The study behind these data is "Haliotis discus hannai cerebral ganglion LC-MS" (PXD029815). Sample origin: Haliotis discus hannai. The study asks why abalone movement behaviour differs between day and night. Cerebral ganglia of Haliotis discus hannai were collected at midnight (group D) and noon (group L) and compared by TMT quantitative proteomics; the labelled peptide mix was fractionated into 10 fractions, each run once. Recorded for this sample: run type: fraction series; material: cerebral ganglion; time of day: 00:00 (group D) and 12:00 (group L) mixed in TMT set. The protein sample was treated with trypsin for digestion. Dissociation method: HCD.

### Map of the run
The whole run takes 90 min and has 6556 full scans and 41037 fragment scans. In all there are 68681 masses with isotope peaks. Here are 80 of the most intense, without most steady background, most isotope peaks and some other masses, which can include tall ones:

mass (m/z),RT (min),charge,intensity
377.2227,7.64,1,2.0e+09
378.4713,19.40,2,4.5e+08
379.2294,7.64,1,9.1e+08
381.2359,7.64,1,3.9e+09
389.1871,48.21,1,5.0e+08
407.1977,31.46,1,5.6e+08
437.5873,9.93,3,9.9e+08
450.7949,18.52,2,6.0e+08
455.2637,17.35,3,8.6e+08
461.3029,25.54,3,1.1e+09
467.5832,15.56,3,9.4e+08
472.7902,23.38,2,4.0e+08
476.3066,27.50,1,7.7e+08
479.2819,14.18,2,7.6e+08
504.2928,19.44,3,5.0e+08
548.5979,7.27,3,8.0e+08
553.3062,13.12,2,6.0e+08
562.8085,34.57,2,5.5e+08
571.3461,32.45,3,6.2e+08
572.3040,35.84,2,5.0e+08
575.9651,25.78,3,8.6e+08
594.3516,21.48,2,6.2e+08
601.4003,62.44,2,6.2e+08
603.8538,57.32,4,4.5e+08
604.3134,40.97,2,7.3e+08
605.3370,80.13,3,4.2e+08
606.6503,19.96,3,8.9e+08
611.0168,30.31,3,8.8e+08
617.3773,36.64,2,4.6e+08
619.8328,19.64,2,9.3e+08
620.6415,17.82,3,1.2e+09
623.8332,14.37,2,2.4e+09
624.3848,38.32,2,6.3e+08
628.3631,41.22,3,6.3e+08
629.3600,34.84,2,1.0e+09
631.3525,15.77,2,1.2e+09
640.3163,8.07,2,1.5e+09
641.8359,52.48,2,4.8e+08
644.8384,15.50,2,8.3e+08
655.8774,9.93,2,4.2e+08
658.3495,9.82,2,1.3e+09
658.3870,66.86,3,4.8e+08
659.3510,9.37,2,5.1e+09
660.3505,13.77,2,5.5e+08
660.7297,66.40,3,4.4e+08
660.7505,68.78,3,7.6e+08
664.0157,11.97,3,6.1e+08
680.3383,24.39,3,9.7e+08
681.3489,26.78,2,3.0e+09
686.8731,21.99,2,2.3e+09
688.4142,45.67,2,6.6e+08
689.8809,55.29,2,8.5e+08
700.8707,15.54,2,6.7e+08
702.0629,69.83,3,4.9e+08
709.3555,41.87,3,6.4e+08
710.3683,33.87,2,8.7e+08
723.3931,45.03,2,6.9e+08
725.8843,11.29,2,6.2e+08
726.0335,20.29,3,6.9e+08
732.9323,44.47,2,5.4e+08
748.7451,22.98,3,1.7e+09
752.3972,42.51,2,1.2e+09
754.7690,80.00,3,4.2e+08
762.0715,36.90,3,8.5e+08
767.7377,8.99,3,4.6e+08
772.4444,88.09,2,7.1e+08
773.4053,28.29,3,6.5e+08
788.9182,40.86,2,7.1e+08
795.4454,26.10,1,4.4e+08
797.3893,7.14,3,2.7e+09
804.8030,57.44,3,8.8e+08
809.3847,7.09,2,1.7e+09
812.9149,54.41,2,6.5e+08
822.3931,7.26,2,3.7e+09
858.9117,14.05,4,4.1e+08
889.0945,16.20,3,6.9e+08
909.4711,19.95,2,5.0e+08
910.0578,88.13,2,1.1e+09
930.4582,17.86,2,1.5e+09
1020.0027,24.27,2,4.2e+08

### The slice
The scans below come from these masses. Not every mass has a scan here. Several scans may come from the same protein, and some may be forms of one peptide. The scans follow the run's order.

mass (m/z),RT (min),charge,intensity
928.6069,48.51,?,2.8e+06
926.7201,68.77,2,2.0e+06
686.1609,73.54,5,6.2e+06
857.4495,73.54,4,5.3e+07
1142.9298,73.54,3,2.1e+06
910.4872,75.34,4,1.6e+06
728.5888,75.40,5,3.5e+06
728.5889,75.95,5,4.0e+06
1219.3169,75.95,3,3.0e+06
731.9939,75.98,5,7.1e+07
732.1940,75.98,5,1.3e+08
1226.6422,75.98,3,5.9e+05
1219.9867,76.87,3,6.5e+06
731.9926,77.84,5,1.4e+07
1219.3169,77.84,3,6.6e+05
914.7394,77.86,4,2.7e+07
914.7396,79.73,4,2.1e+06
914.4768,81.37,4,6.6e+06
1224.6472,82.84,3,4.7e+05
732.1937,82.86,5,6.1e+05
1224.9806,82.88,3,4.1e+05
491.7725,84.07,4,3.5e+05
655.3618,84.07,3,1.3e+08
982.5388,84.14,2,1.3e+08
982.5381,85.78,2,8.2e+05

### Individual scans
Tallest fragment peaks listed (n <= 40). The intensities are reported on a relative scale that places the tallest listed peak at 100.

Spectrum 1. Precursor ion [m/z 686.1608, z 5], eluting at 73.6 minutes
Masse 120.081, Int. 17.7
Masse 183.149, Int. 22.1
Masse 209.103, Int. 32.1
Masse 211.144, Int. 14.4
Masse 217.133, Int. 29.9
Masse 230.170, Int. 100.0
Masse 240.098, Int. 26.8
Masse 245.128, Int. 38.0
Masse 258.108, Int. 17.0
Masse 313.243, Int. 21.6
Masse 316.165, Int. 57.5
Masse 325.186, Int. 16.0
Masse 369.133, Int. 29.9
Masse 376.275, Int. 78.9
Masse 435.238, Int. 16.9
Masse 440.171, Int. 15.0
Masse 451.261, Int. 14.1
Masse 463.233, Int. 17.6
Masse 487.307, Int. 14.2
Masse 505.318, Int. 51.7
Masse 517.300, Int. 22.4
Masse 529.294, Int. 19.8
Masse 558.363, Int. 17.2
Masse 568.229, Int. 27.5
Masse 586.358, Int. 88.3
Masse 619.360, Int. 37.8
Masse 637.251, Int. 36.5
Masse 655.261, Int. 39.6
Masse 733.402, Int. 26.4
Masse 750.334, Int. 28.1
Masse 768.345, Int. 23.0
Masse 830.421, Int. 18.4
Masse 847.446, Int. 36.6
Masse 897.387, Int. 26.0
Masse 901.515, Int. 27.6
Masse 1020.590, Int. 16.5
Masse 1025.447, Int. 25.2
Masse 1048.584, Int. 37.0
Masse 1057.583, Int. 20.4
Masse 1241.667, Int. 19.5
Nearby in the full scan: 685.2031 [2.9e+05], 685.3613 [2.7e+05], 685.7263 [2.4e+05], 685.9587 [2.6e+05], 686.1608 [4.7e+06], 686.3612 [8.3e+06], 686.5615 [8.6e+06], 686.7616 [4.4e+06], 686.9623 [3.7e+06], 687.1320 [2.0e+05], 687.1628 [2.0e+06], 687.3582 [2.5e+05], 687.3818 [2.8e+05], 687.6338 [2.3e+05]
Ion assignments: y1 (376.275); y2 (505.318); y3 (619.360); y4 (733.402); y5 (847.446); y7 (1057.583); y7^2+ (529.294); y9 (1241.667); b2 (209.103); b3 (369.133); b4 (440.171); b5 (568.229); b6 (655.261); b7 (768.345); b8 (897.387); b9 (1025.447); y2-H2O (487.307); y5-NH3 (830.421); b6-H2O (637.251); b7-H2O (750.334); internal-LP-CO (183.149); internal-LP (211.144); internal-PF-CO (217.133); internal-EQ-H2O (240.098); internal-PF (245.128); internal-EQ (258.108); internal-PFA (316.165); internal-PLN (325.186); internal-PFAF (463.233); internal-PMK(tmt) (586.358); internal-PMK(tmt)PFA (901.515); imm. F (120.081); tag ion (230.170)
Best hit: AHC(cam)AQSIEQLPMK(tmt)PFAFPSPLNNNEK(tmt)
Estimated probability: 99%
Next best: none

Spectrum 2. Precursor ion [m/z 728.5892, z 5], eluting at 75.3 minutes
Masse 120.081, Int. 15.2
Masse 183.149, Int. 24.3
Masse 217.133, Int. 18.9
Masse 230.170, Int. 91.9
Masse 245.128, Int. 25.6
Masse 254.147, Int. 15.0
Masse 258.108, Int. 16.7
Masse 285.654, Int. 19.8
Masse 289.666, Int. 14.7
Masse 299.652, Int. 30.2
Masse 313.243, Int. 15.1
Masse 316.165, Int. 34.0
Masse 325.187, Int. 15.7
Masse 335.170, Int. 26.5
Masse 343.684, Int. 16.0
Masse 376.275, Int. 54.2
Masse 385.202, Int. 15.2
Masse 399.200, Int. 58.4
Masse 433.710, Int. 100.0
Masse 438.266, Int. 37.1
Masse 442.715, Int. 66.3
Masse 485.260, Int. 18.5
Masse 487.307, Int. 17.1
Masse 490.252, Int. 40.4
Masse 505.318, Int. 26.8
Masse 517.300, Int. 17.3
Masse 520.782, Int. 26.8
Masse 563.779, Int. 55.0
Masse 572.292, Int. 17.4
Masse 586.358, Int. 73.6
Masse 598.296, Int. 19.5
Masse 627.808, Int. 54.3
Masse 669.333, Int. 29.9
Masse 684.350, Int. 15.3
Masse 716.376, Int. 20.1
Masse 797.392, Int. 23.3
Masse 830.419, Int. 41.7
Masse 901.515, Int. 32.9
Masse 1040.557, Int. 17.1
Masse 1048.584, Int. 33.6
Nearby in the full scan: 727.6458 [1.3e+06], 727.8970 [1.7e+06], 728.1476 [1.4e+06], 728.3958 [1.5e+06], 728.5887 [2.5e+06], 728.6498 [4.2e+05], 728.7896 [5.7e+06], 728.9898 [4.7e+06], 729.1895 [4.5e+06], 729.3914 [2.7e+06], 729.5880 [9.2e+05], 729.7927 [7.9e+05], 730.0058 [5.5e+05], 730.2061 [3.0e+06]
Ion assignments: y1 (376.275); y2 (505.318); y4 (716.376); y5 (830.419); y7 (1040.557); y7^2+ (520.782); b2 (438.266); b3 (598.296); b3^2+ (299.652); b4 (669.333); b4^2+ (335.170); b5 (797.392); b5^2+ (399.200); b6^2+ (442.715); b8^2+ (563.779); b9^2+ (627.808); b10^2+ (684.350); y2-H2O (487.307); b6-H2O^2+ (433.710); b7-H2O^2+ (490.252); internal-PF-CO (217.133); internal-PF (245.128); internal-EQ (258.108); internal-PFA (316.165); internal-PLN (325.187); internal-PMK(tmt) (586.358); internal-PMK(tmt)PFA (901.515); imm. F (120.081); tag ion (230.170)
Best hit: (tmt)-AHC(cam)AQSIEQLPMK(tmt)PFAFPSPLNN(-nh3)NEK(tmt)
Estimated probability: 35%
Next best: (tmt)-AHC(cam)AQSIEQLPMK(tmt)PFAFPSPLNNN(-nh3)EK(tmt), probability 35%; (tmt)-AHC(cam)AQSIEQLPMK(tmt)PFAFPSPLN(-nh3)NNEK(tmt), probability 5%
Positional isomers that this scan does not fully resolve.

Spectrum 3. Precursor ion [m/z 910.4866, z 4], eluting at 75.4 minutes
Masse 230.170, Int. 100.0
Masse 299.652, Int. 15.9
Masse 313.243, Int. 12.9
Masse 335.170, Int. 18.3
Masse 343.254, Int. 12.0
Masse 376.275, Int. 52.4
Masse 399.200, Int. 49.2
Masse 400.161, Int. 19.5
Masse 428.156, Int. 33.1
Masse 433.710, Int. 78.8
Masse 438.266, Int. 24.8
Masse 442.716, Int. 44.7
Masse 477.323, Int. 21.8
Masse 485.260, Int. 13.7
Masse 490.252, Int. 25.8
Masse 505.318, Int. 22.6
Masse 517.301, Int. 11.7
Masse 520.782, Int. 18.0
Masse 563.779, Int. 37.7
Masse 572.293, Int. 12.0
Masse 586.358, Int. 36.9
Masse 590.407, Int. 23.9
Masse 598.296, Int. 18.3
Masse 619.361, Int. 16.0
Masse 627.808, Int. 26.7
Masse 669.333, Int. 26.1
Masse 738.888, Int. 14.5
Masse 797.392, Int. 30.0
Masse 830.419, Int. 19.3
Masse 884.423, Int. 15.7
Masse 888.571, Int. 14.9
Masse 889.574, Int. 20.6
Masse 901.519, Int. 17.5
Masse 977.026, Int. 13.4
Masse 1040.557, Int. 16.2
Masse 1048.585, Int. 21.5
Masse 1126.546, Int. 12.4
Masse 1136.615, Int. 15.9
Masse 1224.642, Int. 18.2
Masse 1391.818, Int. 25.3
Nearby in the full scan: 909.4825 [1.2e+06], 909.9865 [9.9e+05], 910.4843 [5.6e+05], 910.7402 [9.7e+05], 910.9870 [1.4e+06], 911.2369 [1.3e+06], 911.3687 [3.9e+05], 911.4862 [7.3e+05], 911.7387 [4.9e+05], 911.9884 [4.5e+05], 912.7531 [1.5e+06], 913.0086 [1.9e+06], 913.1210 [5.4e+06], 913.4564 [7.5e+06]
Ion assignments: y1 (376.275); y2 (505.318); y3 (619.361); y5 (830.419); y7 (1040.557); y7^2+ (520.782); y9 (1224.642); y16^2+ (1136.615); b2 (438.266); b3 (598.296); b3^2+ (299.652); b4 (669.333); b4^2+ (335.170); b5 (797.392); b5^2+ (399.200); b6 (884.423); b6^2+ (442.716); b8 (1126.546); b8^2+ (563.779); b9^2+ (627.808); b13^2+ (977.026); b6-H2O^2+ (433.710); b7-H2O^2+ (490.252); internal-PMK(tmt) (586.358); internal-PMK(tmt)PFA (901.519); tag ion (230.170)
Best hit: (tmt)-AHC(cam)AQSIEQLPMK(tmt)PFAFPSPLN(-nh3)NNEK(tmt)
Estimated probability: 35%
Next best: (tmt)-AHC(cam)AQSIEQLPMK(tmt)PFAFPSPLNN(-nh3)NEK(tmt), probability 35%
Positional isomers that this scan does not fully resolve.

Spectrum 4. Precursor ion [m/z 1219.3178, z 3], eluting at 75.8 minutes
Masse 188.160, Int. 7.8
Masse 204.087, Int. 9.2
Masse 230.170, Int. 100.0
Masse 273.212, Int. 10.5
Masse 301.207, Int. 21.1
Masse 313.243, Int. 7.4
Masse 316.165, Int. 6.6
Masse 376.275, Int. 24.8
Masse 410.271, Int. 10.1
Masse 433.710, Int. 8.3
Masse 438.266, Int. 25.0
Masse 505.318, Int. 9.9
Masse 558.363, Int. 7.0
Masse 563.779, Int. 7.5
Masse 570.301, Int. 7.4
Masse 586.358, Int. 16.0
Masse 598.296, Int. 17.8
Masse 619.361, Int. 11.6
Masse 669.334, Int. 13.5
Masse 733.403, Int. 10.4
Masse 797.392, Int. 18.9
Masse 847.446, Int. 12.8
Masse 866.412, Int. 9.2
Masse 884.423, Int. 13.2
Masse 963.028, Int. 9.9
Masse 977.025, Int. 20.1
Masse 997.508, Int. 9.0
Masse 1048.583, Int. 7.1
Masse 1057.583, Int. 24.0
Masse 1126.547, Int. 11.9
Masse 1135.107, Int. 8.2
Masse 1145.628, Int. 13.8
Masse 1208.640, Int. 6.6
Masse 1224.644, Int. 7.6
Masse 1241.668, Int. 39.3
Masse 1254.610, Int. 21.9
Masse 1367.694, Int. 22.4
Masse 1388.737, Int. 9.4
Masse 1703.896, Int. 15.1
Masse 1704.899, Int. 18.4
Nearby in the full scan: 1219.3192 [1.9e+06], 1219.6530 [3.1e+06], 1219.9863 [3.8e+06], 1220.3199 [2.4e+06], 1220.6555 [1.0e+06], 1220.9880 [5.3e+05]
Against scan 1, the neutral mass is about 229.16 Da heavier. The peaks in common include scan 1's y1, y2, y3, y4, y5, y7 and y9. Shifted by that mass: scan 1's b2 to 438.266, b3 to 598.296, b4 to 669.334, b5 to 797.392, b6 to 884.423.
Ion assignments: y1 (376.275); y2 (505.318); y3 (619.361); y4 (733.403); y5 (847.446); y7 (1057.583); y9 (1241.668); y10 (1388.737); y13 (1703.896); b1 (301.207); b2 (438.266); b3 (598.296); b4 (669.334); b5 (797.392); b6 (884.423); b7 (997.508); b8 (1126.547); b8^2+ (563.779); b9 (1254.610); b10 (1367.694); b13^2+ (977.025); y9-NH3 (1224.644); b6-H2O (866.412); b6-H2O^2+ (433.710); a1 (273.212); a2 (410.271); a3 (570.301); internal-PFA (316.165); internal-PMK(tmt) (586.358); tag ion (230.170); y13 isotope (1704.899)
Best hit: (tmt)-AHC(cam)AQSIEQLPMK(tmt)PFAFPSPLNNNEK(tmt)
Estimated probability: 99%
Next best: none

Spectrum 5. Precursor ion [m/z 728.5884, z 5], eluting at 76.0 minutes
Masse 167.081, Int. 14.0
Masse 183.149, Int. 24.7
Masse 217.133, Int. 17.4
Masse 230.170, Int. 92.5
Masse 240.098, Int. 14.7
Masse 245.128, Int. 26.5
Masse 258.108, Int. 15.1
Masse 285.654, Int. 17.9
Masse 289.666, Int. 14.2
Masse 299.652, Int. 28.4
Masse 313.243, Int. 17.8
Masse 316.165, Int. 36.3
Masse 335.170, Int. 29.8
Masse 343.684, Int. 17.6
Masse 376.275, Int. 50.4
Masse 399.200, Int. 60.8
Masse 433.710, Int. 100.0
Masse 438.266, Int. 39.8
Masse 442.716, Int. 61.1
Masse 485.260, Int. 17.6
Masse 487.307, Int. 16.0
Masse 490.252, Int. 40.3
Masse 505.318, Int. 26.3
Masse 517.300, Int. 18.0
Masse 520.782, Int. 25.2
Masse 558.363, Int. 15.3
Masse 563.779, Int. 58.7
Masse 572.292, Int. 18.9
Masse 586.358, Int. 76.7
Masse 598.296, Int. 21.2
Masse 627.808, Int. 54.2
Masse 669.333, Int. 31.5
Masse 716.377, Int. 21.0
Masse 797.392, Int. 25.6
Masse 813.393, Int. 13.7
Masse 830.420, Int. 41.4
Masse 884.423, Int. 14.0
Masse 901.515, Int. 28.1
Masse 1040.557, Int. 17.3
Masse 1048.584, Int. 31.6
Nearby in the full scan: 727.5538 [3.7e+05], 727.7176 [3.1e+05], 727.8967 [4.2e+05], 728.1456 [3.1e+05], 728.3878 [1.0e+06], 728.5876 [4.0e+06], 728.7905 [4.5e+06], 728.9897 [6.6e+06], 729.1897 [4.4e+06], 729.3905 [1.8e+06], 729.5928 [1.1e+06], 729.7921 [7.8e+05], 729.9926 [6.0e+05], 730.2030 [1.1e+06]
Ion assignments: y1 (376.275); y2 (505.318); y4 (716.377); y5 (830.420); y7 (1040.557); y7^2+ (520.782); b2 (438.266); b3 (598.296); b3^2+ (299.652); b4 (669.333); b4^2+ (335.170); b5 (797.392); b5^2+ (399.200); b6 (884.423); b6^2+ (442.716); b8^2+ (563.779); b9^2+ (627.808); y2-H2O (487.307); y5-NH3 (813.393); b6-H2O^2+ (433.710); b7-H2O^2+ (490.252); internal-PF-CO (217.133); internal-EQ-H2O (240.098); internal-PF (245.128); internal-EQ (258.108); internal-PFA (316.165); internal-PMK(tmt) (586.358); internal-PMK(tmt)PFA (901.515); tag ion (230.170)
Best hit: (tmt)-AHC(cam)AQSIEQLPMK(tmt)PFAFPSPLNN(-nh3)NEK(tmt)
Estimated probability: 20%
Next best: (tmt)-AHC(cam)AQSIEQLPMK(tmt)PFAFPSPLNNN(-nh3)EK(tmt), probability 15%
Positional isomers that this scan does not fully resolve.

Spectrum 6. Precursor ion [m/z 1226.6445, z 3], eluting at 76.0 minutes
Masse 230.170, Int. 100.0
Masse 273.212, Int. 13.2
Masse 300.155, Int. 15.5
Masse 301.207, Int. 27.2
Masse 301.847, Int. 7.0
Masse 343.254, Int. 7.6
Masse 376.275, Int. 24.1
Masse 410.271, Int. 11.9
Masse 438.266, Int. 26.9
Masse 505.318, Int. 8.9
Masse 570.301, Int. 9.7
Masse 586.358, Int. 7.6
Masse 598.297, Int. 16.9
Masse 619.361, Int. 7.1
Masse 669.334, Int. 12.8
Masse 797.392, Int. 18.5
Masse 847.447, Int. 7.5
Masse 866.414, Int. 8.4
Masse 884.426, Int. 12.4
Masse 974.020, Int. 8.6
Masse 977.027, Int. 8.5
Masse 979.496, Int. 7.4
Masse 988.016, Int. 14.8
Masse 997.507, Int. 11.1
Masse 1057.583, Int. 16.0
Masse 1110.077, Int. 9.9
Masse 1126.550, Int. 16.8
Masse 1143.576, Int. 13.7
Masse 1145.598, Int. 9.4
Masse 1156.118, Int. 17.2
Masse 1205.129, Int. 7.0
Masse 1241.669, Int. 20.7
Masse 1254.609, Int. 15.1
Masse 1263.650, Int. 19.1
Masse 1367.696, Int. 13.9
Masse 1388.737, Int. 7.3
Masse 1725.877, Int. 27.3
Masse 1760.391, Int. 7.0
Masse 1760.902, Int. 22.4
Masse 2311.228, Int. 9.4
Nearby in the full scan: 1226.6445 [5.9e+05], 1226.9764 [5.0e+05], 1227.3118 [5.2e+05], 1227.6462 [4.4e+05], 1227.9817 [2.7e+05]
Ion assignments: no assignments
Best hit: not identified

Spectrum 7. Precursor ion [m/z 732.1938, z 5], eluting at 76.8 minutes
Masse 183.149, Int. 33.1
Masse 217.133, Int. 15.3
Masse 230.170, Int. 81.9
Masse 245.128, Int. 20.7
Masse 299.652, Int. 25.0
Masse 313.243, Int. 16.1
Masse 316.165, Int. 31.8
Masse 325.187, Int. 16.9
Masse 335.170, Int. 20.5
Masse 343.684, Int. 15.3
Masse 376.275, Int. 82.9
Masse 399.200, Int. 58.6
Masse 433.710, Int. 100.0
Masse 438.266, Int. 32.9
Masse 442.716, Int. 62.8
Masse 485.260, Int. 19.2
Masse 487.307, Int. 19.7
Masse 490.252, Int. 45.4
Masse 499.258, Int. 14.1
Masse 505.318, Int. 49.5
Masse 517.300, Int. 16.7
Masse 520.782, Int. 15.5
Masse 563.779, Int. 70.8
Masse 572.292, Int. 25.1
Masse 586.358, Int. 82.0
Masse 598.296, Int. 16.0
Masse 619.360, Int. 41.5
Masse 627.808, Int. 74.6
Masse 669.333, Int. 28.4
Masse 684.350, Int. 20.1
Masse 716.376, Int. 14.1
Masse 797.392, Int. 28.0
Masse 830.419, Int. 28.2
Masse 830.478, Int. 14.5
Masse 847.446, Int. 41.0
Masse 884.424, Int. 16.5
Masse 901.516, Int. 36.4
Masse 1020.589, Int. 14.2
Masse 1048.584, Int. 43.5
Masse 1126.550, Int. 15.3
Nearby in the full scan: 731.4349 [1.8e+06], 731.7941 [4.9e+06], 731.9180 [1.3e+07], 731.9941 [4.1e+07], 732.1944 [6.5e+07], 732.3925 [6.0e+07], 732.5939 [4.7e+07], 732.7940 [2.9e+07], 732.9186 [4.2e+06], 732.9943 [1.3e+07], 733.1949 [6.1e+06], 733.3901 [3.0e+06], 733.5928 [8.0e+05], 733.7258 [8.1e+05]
Ion assignments: y1 (376.275); y2 (505.318); y3 (619.360); y5 (847.446); b2 (438.266); b3 (598.296); b3^2+ (299.652); b4 (669.333); b4^2+ (335.170); b5 (797.392); b5^2+ (399.200); b6 (884.424); b6^2+ (442.716); b7^2+ (499.258); b8 (1126.550); b8^2+ (563.779); b9^2+ (627.808); b10^2+ (684.350); y2-H2O (487.307); y4-NH3 (716.376); y5-NH3 (830.419); y7-NH3^2+ (520.782); b6-H2O^2+ (433.710); b7-H2O^2+ (490.252); internal-PF-CO (217.133); internal-PF (245.128); internal-PFA (316.165); internal-PLN (325.187); internal-PMK(tmt) (586.358); internal-PMK(tmt)PF (830.478); internal-PMK(tmt)PFA (901.516); tag ion (230.170)
Best hit: (tmt)-AHC(cam)AQSIEQLPMK(tmt)PFAFPSPLNNNEK(tmt) at M+1
Estimated probability: 99%
Next best: none

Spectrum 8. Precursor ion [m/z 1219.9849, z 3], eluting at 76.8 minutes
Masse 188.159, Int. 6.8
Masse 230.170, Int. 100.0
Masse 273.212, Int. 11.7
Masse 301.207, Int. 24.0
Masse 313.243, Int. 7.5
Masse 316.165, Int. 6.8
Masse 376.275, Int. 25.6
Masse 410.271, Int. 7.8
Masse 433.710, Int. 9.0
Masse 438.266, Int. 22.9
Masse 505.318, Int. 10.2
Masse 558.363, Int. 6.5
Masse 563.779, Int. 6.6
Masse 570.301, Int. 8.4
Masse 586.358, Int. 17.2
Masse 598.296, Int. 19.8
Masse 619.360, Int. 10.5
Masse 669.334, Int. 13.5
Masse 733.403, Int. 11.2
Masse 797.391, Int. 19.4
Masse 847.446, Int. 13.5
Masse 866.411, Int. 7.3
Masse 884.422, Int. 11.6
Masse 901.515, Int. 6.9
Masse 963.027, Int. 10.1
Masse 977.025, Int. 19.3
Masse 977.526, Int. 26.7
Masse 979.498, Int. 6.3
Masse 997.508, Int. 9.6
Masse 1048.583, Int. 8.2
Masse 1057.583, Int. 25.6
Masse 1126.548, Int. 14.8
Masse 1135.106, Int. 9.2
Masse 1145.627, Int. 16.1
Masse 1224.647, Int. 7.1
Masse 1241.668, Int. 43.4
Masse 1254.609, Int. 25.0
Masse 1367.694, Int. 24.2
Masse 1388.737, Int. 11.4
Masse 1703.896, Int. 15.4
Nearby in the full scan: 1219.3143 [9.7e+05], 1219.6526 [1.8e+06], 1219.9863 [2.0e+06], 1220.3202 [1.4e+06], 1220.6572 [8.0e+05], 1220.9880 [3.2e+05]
Ion assignments: y1 (376.275); y2 (505.318); y3 (619.360); y4 (733.403); y5 (847.446); y7 (1057.583); y9 (1241.668); y10 (1388.737); y13 (1703.896); b1 (301.207); b2 (438.266); b3 (598.296); b4 (669.334); b5 (797.391); b6 (884.422); b7 (997.508); b8 (1126.548); b8^2+ (563.779); b9 (1254.609); b10 (1367.694); b13^2+ (977.025); y9-NH3 (1224.647); b6-H2O (866.411); b6-H2O^2+ (433.710); b7-H2O (979.498); a1 (273.212); a2 (410.271); a3 (570.301); internal-PFA (316.165); internal-PMK(tmt) (586.358); internal-PMK(tmt)PFA (901.515); tag ion (230.170); b13^2+ isotope (977.526)
Best hit: (tmt)-AHC(cam)AQSIEQLPMK(tmt)PFAFPSPLNNNEK(tmt) at M+2
Estimated probability: 99%
Next best: none

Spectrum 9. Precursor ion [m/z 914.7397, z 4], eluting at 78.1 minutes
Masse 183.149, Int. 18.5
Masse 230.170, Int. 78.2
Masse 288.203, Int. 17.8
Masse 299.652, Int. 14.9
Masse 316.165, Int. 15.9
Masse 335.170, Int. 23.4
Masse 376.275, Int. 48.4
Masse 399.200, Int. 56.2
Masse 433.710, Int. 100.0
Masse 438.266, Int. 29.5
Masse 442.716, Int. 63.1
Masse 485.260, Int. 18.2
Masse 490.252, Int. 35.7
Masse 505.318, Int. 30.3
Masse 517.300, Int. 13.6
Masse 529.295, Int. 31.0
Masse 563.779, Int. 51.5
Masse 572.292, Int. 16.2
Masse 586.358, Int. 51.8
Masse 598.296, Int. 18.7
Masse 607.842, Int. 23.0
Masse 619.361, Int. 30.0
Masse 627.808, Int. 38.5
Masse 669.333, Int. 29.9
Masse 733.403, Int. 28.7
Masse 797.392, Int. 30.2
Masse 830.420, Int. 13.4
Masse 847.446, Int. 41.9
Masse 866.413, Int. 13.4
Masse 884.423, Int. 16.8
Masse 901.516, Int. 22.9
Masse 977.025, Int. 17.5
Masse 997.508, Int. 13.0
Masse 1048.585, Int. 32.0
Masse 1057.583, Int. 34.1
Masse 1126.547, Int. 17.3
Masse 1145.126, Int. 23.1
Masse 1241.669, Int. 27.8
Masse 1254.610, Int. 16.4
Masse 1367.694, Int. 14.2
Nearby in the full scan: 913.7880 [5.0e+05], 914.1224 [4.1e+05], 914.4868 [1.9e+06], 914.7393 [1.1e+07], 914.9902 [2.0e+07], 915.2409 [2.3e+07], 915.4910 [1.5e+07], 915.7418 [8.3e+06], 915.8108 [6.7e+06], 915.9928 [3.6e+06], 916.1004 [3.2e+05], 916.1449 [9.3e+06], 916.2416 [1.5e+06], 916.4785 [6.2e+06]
The same neutral mass as scan 4, at another charge, but 2 min later. Shared peaks include that scan's b13^2+, y1, y2, y3, y4, y5, y7 and y9.
Ion assignments: y1 (376.275); y2 (505.318); y3 (619.361); y4 (733.403); y5 (847.446); y7 (1057.583); y7^2+ (529.295); y9 (1241.669); y16^2+ (1145.126); b2 (438.266); b3 (598.296); b3^2+ (299.652); b4 (669.333); b4^2+ (335.170); b5 (797.392); b5^2+ (399.200); b6 (884.423); b6^2+ (442.716); b7 (997.508); b8 (1126.547); b8^2+ (563.779); b9 (1254.610); b9^2+ (627.808); b10 (1367.694); b13^2+ (977.025); y5-NH3 (830.420); b6-H2O (866.413); b6-H2O^2+ (433.710); b7-H2O^2+ (490.252); internal-PFA (316.165); internal-PMK(tmt) (586.358); internal-PMK(tmt)PFA (901.516); tag ion (230.170)
Best hit: (tmt)-AHC(cam)AQSIEQLPMK(tmt)PFAFPSPLNNNEK(tmt)
Estimated probability: 99%
Next best: none

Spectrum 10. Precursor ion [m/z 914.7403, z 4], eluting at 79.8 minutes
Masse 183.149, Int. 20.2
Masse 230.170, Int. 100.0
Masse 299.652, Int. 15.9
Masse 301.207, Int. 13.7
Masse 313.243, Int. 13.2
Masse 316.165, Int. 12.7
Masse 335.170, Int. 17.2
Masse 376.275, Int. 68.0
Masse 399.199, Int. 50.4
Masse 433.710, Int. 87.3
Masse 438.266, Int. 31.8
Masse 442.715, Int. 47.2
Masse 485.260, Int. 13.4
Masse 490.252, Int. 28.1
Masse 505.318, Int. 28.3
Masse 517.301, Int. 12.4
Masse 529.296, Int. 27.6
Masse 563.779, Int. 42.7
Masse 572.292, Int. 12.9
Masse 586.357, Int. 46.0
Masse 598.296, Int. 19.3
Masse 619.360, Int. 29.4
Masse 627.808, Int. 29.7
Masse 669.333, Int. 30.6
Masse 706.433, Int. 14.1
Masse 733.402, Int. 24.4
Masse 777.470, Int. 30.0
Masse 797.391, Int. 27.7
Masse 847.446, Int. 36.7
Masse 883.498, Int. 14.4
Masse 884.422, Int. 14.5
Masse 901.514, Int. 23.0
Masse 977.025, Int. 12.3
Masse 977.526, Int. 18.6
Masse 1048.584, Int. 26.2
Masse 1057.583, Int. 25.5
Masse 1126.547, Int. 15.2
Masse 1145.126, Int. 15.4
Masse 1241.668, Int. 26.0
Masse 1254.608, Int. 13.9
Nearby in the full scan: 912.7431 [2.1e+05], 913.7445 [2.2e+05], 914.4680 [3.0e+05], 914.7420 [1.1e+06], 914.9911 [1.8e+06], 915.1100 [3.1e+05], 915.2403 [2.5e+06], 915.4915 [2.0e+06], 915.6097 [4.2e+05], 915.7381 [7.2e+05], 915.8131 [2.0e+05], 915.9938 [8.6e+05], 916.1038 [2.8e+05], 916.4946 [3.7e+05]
The same neutral mass as scan 4, at another charge, but 4 min later. Recurring here: scan 4's b13^2+, y1, y2, y3, y4, y5, y7 and y9.
Ion assignments: y1 (376.275); y2 (505.318); y3 (619.360); y4 (733.402); y5 (847.446); y7 (1057.583); y7^2+ (529.296); y9 (1241.668); y16^2+ (1145.126); b1 (301.207); b2 (438.266); b3 (598.296); b3^2+ (299.652); b4 (669.333); b4^2+ (335.170); b5 (797.391); b5^2+ (399.199); b6 (884.422); b6^2+ (442.715); b8 (1126.547); b8^2+ (563.779); b9 (1254.608); b9^2+ (627.808); b13^2+ (977.025); b6-H2O^2+ (433.710); b7-H2O^2+ (490.252); internal-PFA (316.165); internal-PMK(tmt) (586.357); internal-PMK(tmt)PFA (901.514); tag ion (230.170); b13^2+ isotope (977.526)
Best hit: (tmt)-AHC(cam)AQSIEQLPMK(tmt)PFAFPSPLNNNEK(tmt)
Estimated probability: 99%
Next best: none

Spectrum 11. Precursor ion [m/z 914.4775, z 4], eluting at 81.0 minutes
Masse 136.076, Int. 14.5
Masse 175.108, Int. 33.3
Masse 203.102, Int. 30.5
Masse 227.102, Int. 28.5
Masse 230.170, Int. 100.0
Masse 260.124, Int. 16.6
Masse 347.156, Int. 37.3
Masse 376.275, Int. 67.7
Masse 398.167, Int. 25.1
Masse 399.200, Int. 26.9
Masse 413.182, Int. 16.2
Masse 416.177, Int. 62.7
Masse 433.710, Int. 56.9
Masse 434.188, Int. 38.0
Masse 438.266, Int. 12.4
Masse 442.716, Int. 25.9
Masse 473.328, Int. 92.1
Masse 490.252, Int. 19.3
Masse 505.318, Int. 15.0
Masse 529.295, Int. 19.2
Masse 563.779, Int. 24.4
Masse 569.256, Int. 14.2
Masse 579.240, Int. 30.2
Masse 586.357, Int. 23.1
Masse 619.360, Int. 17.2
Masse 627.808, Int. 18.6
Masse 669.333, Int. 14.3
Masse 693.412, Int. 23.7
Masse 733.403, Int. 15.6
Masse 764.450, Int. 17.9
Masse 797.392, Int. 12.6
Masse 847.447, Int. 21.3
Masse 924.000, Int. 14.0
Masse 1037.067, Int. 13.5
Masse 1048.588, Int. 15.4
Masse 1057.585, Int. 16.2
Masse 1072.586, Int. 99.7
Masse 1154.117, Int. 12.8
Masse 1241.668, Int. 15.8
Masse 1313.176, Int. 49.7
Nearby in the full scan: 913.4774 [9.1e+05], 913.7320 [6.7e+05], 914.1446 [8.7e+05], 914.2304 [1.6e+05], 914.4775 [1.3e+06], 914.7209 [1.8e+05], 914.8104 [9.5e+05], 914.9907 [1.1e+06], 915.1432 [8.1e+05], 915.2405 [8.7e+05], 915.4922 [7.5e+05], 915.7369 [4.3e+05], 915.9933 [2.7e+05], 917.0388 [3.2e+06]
Ion assignments: no assignments
Best hit: unidentified

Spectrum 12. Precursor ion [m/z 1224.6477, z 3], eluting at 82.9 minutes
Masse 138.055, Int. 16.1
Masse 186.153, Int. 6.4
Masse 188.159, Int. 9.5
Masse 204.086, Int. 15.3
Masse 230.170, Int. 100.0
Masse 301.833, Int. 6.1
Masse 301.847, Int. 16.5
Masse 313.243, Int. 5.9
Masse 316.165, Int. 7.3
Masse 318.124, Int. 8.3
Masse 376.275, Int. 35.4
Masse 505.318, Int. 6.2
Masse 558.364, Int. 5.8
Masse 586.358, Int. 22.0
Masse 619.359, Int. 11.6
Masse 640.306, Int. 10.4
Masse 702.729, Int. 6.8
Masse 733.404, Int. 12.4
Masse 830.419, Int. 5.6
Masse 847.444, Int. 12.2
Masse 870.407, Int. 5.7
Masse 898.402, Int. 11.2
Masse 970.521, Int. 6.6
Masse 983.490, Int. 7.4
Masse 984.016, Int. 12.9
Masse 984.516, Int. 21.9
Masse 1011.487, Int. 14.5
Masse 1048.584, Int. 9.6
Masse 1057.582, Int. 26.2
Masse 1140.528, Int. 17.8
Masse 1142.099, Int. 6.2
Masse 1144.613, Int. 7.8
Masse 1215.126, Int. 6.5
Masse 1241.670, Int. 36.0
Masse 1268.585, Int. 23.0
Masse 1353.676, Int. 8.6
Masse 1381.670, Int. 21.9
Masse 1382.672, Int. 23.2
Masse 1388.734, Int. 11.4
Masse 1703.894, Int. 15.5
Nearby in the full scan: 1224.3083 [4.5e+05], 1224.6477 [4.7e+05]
Against scan 10, this peptide measures about 15.99 Da heavier. Shared peaks include scan 10's y1, y2, y3, y4, y5, y7 and y9.
Ion assignments: y1 (376.275); y2 (505.318); y3 (619.359); y4 (733.404); y5 (847.444); y7 (1057.582); y8 (1144.613); y9 (1241.670); y10 (1388.734); y13 (1703.894); y5-NH3 (830.419); internal-PFA (316.165); tag ion (230.170)
Best hit: (tmt)-AHC(cam)AQSIEQLPM(ox)K(tmt)PFAFPSPLNNNEK(tmt)
Estimated probability: 75%
Next best: (tmt)-AH(ox)C(cam)AQSIEQLPMK(tmt)PFAFPSPLNNNEK(tmt), probability 10%
Positional isomers that this scan does not fully resolve.

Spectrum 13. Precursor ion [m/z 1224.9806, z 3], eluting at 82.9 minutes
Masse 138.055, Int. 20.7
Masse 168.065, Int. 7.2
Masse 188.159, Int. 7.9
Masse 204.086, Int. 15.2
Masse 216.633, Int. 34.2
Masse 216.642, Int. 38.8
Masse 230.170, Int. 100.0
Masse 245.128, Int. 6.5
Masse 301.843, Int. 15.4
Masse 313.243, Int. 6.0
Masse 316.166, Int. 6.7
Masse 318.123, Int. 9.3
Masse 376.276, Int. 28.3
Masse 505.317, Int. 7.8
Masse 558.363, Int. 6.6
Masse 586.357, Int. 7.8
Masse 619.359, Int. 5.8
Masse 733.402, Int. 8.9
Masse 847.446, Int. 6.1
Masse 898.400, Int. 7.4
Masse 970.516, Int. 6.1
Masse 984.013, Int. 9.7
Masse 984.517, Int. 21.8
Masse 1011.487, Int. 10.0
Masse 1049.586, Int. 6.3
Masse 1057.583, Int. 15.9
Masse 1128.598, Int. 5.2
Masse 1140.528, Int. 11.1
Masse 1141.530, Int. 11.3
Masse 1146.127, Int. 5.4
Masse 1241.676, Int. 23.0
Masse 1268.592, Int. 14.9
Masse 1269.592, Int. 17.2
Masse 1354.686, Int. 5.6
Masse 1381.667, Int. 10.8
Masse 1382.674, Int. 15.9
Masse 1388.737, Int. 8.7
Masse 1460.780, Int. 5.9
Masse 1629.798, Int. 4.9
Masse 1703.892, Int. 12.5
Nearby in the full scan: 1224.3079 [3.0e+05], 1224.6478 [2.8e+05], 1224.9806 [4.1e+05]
Ion assignments: y1 (376.276); y2 (505.317); y3 (619.359); y4 (733.402); y5 (847.446); y7 (1057.583); y9 (1241.676); y10 (1388.737); y13 (1703.892); internal-PFA (316.166); tag ion (230.170)
Best hit: (tmt)-AHC(cam)AQSIEQLPM(ox)K(tmt)PFAFPSPLNNNEK(tmt) at M+1
Estimated probability: 50%
Next best: (tmt)-AHC(cam)AQSIEQLP(ox)MK(tmt)PFAFPSPLNNNEK(tmt) at M+1, probability 30%; (tmt)-AH(ox)C(cam)AQSIEQLPMK(tmt)PFAFPSPLNNNEK(tmt) at M+1, probability 5%
Positional isomers that this scan does not fully resolve.

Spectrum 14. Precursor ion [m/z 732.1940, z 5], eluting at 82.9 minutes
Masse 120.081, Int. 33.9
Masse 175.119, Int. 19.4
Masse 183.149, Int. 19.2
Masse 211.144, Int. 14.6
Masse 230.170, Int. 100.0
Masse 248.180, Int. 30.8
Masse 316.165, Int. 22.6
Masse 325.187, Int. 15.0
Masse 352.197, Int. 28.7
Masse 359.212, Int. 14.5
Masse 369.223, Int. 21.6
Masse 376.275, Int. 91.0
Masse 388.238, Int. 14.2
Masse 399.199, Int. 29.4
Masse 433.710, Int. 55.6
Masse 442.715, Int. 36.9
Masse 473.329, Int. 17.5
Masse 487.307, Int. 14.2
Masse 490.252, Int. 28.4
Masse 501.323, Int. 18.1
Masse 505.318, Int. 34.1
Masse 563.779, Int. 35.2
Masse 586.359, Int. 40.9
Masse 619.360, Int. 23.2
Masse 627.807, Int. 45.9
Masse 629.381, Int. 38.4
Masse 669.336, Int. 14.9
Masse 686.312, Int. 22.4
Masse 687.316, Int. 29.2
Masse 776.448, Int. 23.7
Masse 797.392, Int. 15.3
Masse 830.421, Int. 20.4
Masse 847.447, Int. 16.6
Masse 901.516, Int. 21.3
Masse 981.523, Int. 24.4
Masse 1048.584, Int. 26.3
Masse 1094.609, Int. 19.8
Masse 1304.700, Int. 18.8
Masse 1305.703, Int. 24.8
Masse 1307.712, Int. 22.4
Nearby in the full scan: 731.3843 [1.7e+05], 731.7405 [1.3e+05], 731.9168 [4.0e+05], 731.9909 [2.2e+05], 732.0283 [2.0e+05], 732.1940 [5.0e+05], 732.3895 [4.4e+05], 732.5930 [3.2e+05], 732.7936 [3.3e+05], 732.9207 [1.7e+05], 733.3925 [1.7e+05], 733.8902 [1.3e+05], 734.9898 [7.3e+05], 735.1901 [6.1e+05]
Ion assignments: y1 (376.275); y2 (505.318); y3 (619.360); y5 (847.447); b4 (669.336); b5 (797.392); b5^2+ (399.199); b6^2+ (442.715); b8^2+ (563.779); b9^2+ (627.807); y2-H2O (487.307); y5-NH3 (830.421); b6-H2O^2+ (433.710); b7-H2O^2+ (490.252); internal-LP-CO (183.149); internal-LP (211.144); internal-PFA (316.165); internal-PLN (325.187); internal-PMK(tmt) (586.359); internal-PMK(tmt)PFA (901.516); imm. F (120.081); tag ion (230.170)
Best hit: (tmt)-AHC(cam)AQSIEQLPMK(tmt)PFAFPSPLNNNEK(tmt) at M+1
Estimated probability: 90%
Next best: none

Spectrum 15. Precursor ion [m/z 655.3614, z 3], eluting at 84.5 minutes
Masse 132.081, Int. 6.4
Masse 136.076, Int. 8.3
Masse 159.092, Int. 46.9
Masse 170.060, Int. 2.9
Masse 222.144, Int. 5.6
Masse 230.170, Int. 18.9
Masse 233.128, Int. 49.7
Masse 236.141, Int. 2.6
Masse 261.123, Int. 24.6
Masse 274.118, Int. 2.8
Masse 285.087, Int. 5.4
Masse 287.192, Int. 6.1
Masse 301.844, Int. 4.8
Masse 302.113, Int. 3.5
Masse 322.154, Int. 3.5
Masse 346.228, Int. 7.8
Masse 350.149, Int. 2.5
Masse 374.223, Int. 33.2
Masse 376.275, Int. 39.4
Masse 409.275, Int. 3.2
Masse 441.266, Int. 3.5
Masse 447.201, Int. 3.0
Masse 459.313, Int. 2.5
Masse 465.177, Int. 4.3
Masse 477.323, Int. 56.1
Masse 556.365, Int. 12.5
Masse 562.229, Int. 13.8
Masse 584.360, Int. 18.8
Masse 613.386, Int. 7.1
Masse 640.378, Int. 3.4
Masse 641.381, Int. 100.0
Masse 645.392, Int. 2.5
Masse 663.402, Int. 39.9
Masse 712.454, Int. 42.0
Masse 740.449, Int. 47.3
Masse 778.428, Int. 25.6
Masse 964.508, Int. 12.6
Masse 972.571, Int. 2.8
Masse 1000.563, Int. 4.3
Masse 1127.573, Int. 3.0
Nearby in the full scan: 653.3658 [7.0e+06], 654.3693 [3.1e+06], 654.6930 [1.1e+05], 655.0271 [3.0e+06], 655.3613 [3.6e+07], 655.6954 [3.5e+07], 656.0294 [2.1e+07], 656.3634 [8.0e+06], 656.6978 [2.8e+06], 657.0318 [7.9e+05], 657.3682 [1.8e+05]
Ion assignments: y1 (376.275); y2 (477.323); y3 (663.402); y4 (778.428); y5 (964.508); y6 (1127.573); b1 (287.192); b2 (374.223); b4 (584.360); b5 (641.381); b6 (740.449); b8 (1000.563); y2-H2O (459.313); y3-H2O (645.392); a2 (346.228); a4 (556.365); a5 (613.386); a6 (712.454); a8 (972.571); internal-PY-CO (233.128); internal-PY (261.123); internal-WD-CO (274.118); internal-WD (302.113); internal-YW-CO (322.154); internal-YW (350.149); internal-PYW (447.201); internal-YWD (465.177); internal-PYWD (562.229); imm. Y (136.076); imm. W (159.092); tag ion (230.170)
Best hit: (tmt)-GSPIGVPYWDWTK(tmt)
Estimated probability: 99%
Next best: none

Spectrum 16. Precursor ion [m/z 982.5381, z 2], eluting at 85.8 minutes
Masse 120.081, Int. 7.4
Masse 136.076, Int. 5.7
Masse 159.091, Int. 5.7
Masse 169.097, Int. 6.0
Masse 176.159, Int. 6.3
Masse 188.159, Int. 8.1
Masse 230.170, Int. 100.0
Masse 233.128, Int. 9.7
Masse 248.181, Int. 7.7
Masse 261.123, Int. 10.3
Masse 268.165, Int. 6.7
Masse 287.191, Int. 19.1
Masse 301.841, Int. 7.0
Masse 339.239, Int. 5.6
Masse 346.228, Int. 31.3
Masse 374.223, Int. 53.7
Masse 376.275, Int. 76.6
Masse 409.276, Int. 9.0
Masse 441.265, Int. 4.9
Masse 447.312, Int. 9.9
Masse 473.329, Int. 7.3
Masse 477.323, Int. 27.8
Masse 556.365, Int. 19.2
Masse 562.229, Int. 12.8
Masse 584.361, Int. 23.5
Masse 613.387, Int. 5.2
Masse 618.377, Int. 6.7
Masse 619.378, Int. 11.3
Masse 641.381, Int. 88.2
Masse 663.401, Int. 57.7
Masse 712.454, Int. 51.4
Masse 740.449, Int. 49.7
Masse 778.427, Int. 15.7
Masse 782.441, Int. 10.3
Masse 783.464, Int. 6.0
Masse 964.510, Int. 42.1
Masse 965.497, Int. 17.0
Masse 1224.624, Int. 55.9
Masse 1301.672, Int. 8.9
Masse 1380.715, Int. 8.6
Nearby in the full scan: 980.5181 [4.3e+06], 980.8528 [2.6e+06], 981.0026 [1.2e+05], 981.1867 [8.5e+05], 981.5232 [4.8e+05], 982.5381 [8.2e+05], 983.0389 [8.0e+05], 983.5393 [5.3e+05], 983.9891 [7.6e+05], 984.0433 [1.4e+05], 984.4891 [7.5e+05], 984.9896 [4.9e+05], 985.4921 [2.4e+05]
The same neutral mass as scan 15, in a different charge state. The peaks in common include scan 15's b4, b5, b6, y1, y2, y3, y4 and y5.
Ion assignments: y1 (376.275); y2 (477.323); y3 (663.401); y4 (778.427); y5 (964.510); y7 (1224.624); y9 (1380.715); b1 (287.191); b2 (374.223); b4 (584.361); b5 (641.381); b6 (740.449); b10 (1301.672); a2 (346.228); a4 (556.365); a5 (613.387); a6 (712.454); internal-PY-CO (233.128); internal-PY (261.123); internal-PIG (268.165); internal-PYWD (562.229); imm. Y (136.076); imm. W (159.091); tag ion (230.170)
Best hit: (tmt)-GSPIGVPYWDWTK(tmt)
Estimated probability: 99%
Next best: none

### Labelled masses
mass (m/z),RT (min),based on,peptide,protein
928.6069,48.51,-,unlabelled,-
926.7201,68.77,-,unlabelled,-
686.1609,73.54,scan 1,AHC(cam)AQSIEQLPMK(tmt)PFAFPSPLNNNEK(tmt),Hemocyanin type 1 (A0A7R6RYX0)
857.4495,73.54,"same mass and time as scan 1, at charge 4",AHC(cam)AQSIEQLPMK(tmt)PFAFPSPLNNNEK(tmt),Hemocyanin type 1 (A0A7R6RYX0)
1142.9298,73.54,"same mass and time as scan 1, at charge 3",AHC(cam)AQSIEQLPMK(tmt)PFAFPSPLNNNEK(tmt),Hemocyanin type 1 (A0A7R6RYX0)
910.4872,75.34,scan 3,(tmt)-AHC(cam)AQSIEQLPMK(tmt)PFAFPSPLN(-nh3)NNEK(tmt) (only a guess),"Hemocyanin type 1 (A0A7R6RYX0), if the peptide is right"
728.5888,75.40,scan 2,(tmt)-AHC(cam)AQSIEQLPMK(tmt)PFAFPSPLNN(-nh3)NEK(tmt) (only a guess),"Hemocyanin type 1 (A0A7R6RYX0), if the peptide is right"
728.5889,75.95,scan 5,(tmt)-AHC(cam)AQSIEQLPMK(tmt)PFAFPSPLNN(-nh3)NEK(tmt) (only a guess),"Hemocyanin type 1 (A0A7R6RYX0), if the peptide is right"
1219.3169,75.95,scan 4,(tmt)-AHC(cam)AQSIEQLPMK(tmt)PFAFPSPLNNNEK(tmt),Hemocyanin type 1 (A0A7R6RYX0)
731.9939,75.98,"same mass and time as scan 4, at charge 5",(tmt)-AHC(cam)AQSIEQLPMK(tmt)PFAFPSPLNNNEK(tmt),Hemocyanin type 1 (A0A7R6RYX0)
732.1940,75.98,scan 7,(tmt)-AHC(cam)AQSIEQLPMK(tmt)PFAFPSPLNNNEK(tmt) at M+1,Hemocyanin type 1 (A0A7R6RYX0)
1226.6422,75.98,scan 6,unlabelled,-
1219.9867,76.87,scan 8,(tmt)-AHC(cam)AQSIEQLPMK(tmt)PFAFPSPLNNNEK(tmt) at M+2,Hemocyanin type 1 (A0A7R6RYX0)
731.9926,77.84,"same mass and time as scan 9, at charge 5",(tmt)-AHC(cam)AQSIEQLPMK(tmt)PFAFPSPLNNNEK(tmt),Hemocyanin type 1 (A0A7R6RYX0)
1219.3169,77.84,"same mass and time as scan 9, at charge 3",(tmt)-AHC(cam)AQSIEQLPMK(tmt)PFAFPSPLNNNEK(tmt),Hemocyanin type 1 (A0A7R6RYX0)
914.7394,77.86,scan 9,(tmt)-AHC(cam)AQSIEQLPMK(tmt)PFAFPSPLNNNEK(tmt),Hemocyanin type 1 (A0A7R6RYX0)
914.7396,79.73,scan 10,(tmt)-AHC(cam)AQSIEQLPMK(tmt)PFAFPSPLNNNEK(tmt),Hemocyanin type 1 (A0A7R6RYX0)
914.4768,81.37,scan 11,unlabelled,-
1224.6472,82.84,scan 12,(tmt)-AHC(cam)AQSIEQLPM(ox)K(tmt)PFAFPSPLNNNEK(tmt) (site uncertain),Hemocyanin type 1 (A0A7R6RYX0)
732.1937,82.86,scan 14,(tmt)-AHC(cam)AQSIEQLPMK(tmt)PFAFPSPLNNNEK(tmt) at M+1,Hemocyanin type 1 (A0A7R6RYX0)
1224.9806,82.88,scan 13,(tmt)-AHC(cam)AQSIEQLPM(ox)K(tmt)PFAFPSPLNNNEK(tmt) at M+1 (site uncertain),Hemocyanin type 1 (A0A7R6RYX0)
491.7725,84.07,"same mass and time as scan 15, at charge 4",(tmt)-GSPIGVPYWDWTK(tmt),Hemocyanin type 1 (A0A7R6RYX0)
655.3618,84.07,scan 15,(tmt)-GSPIGVPYWDWTK(tmt),Hemocyanin type 1 (A0A7R6RYX0)
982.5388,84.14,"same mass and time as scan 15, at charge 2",(tmt)-GSPIGVPYWDWTK(tmt),Hemocyanin type 1 (A0A7R6RYX0)
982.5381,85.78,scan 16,(tmt)-GSPIGVPYWDWTK(tmt),Hemocyanin type 1 (A0A7R6RYX0)

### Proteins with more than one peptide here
- Scans 1, 4, 7, 8, 9, 10, 12, 13, 14, 15 and 16: 2 peptides of Hemocyanin type 1 (A0A7R6RYX0, Haliotis discus). These scans cover residues 523-535 and 673-698 of its 3420 residues. Scans 2, 3 and 5 may belong here too.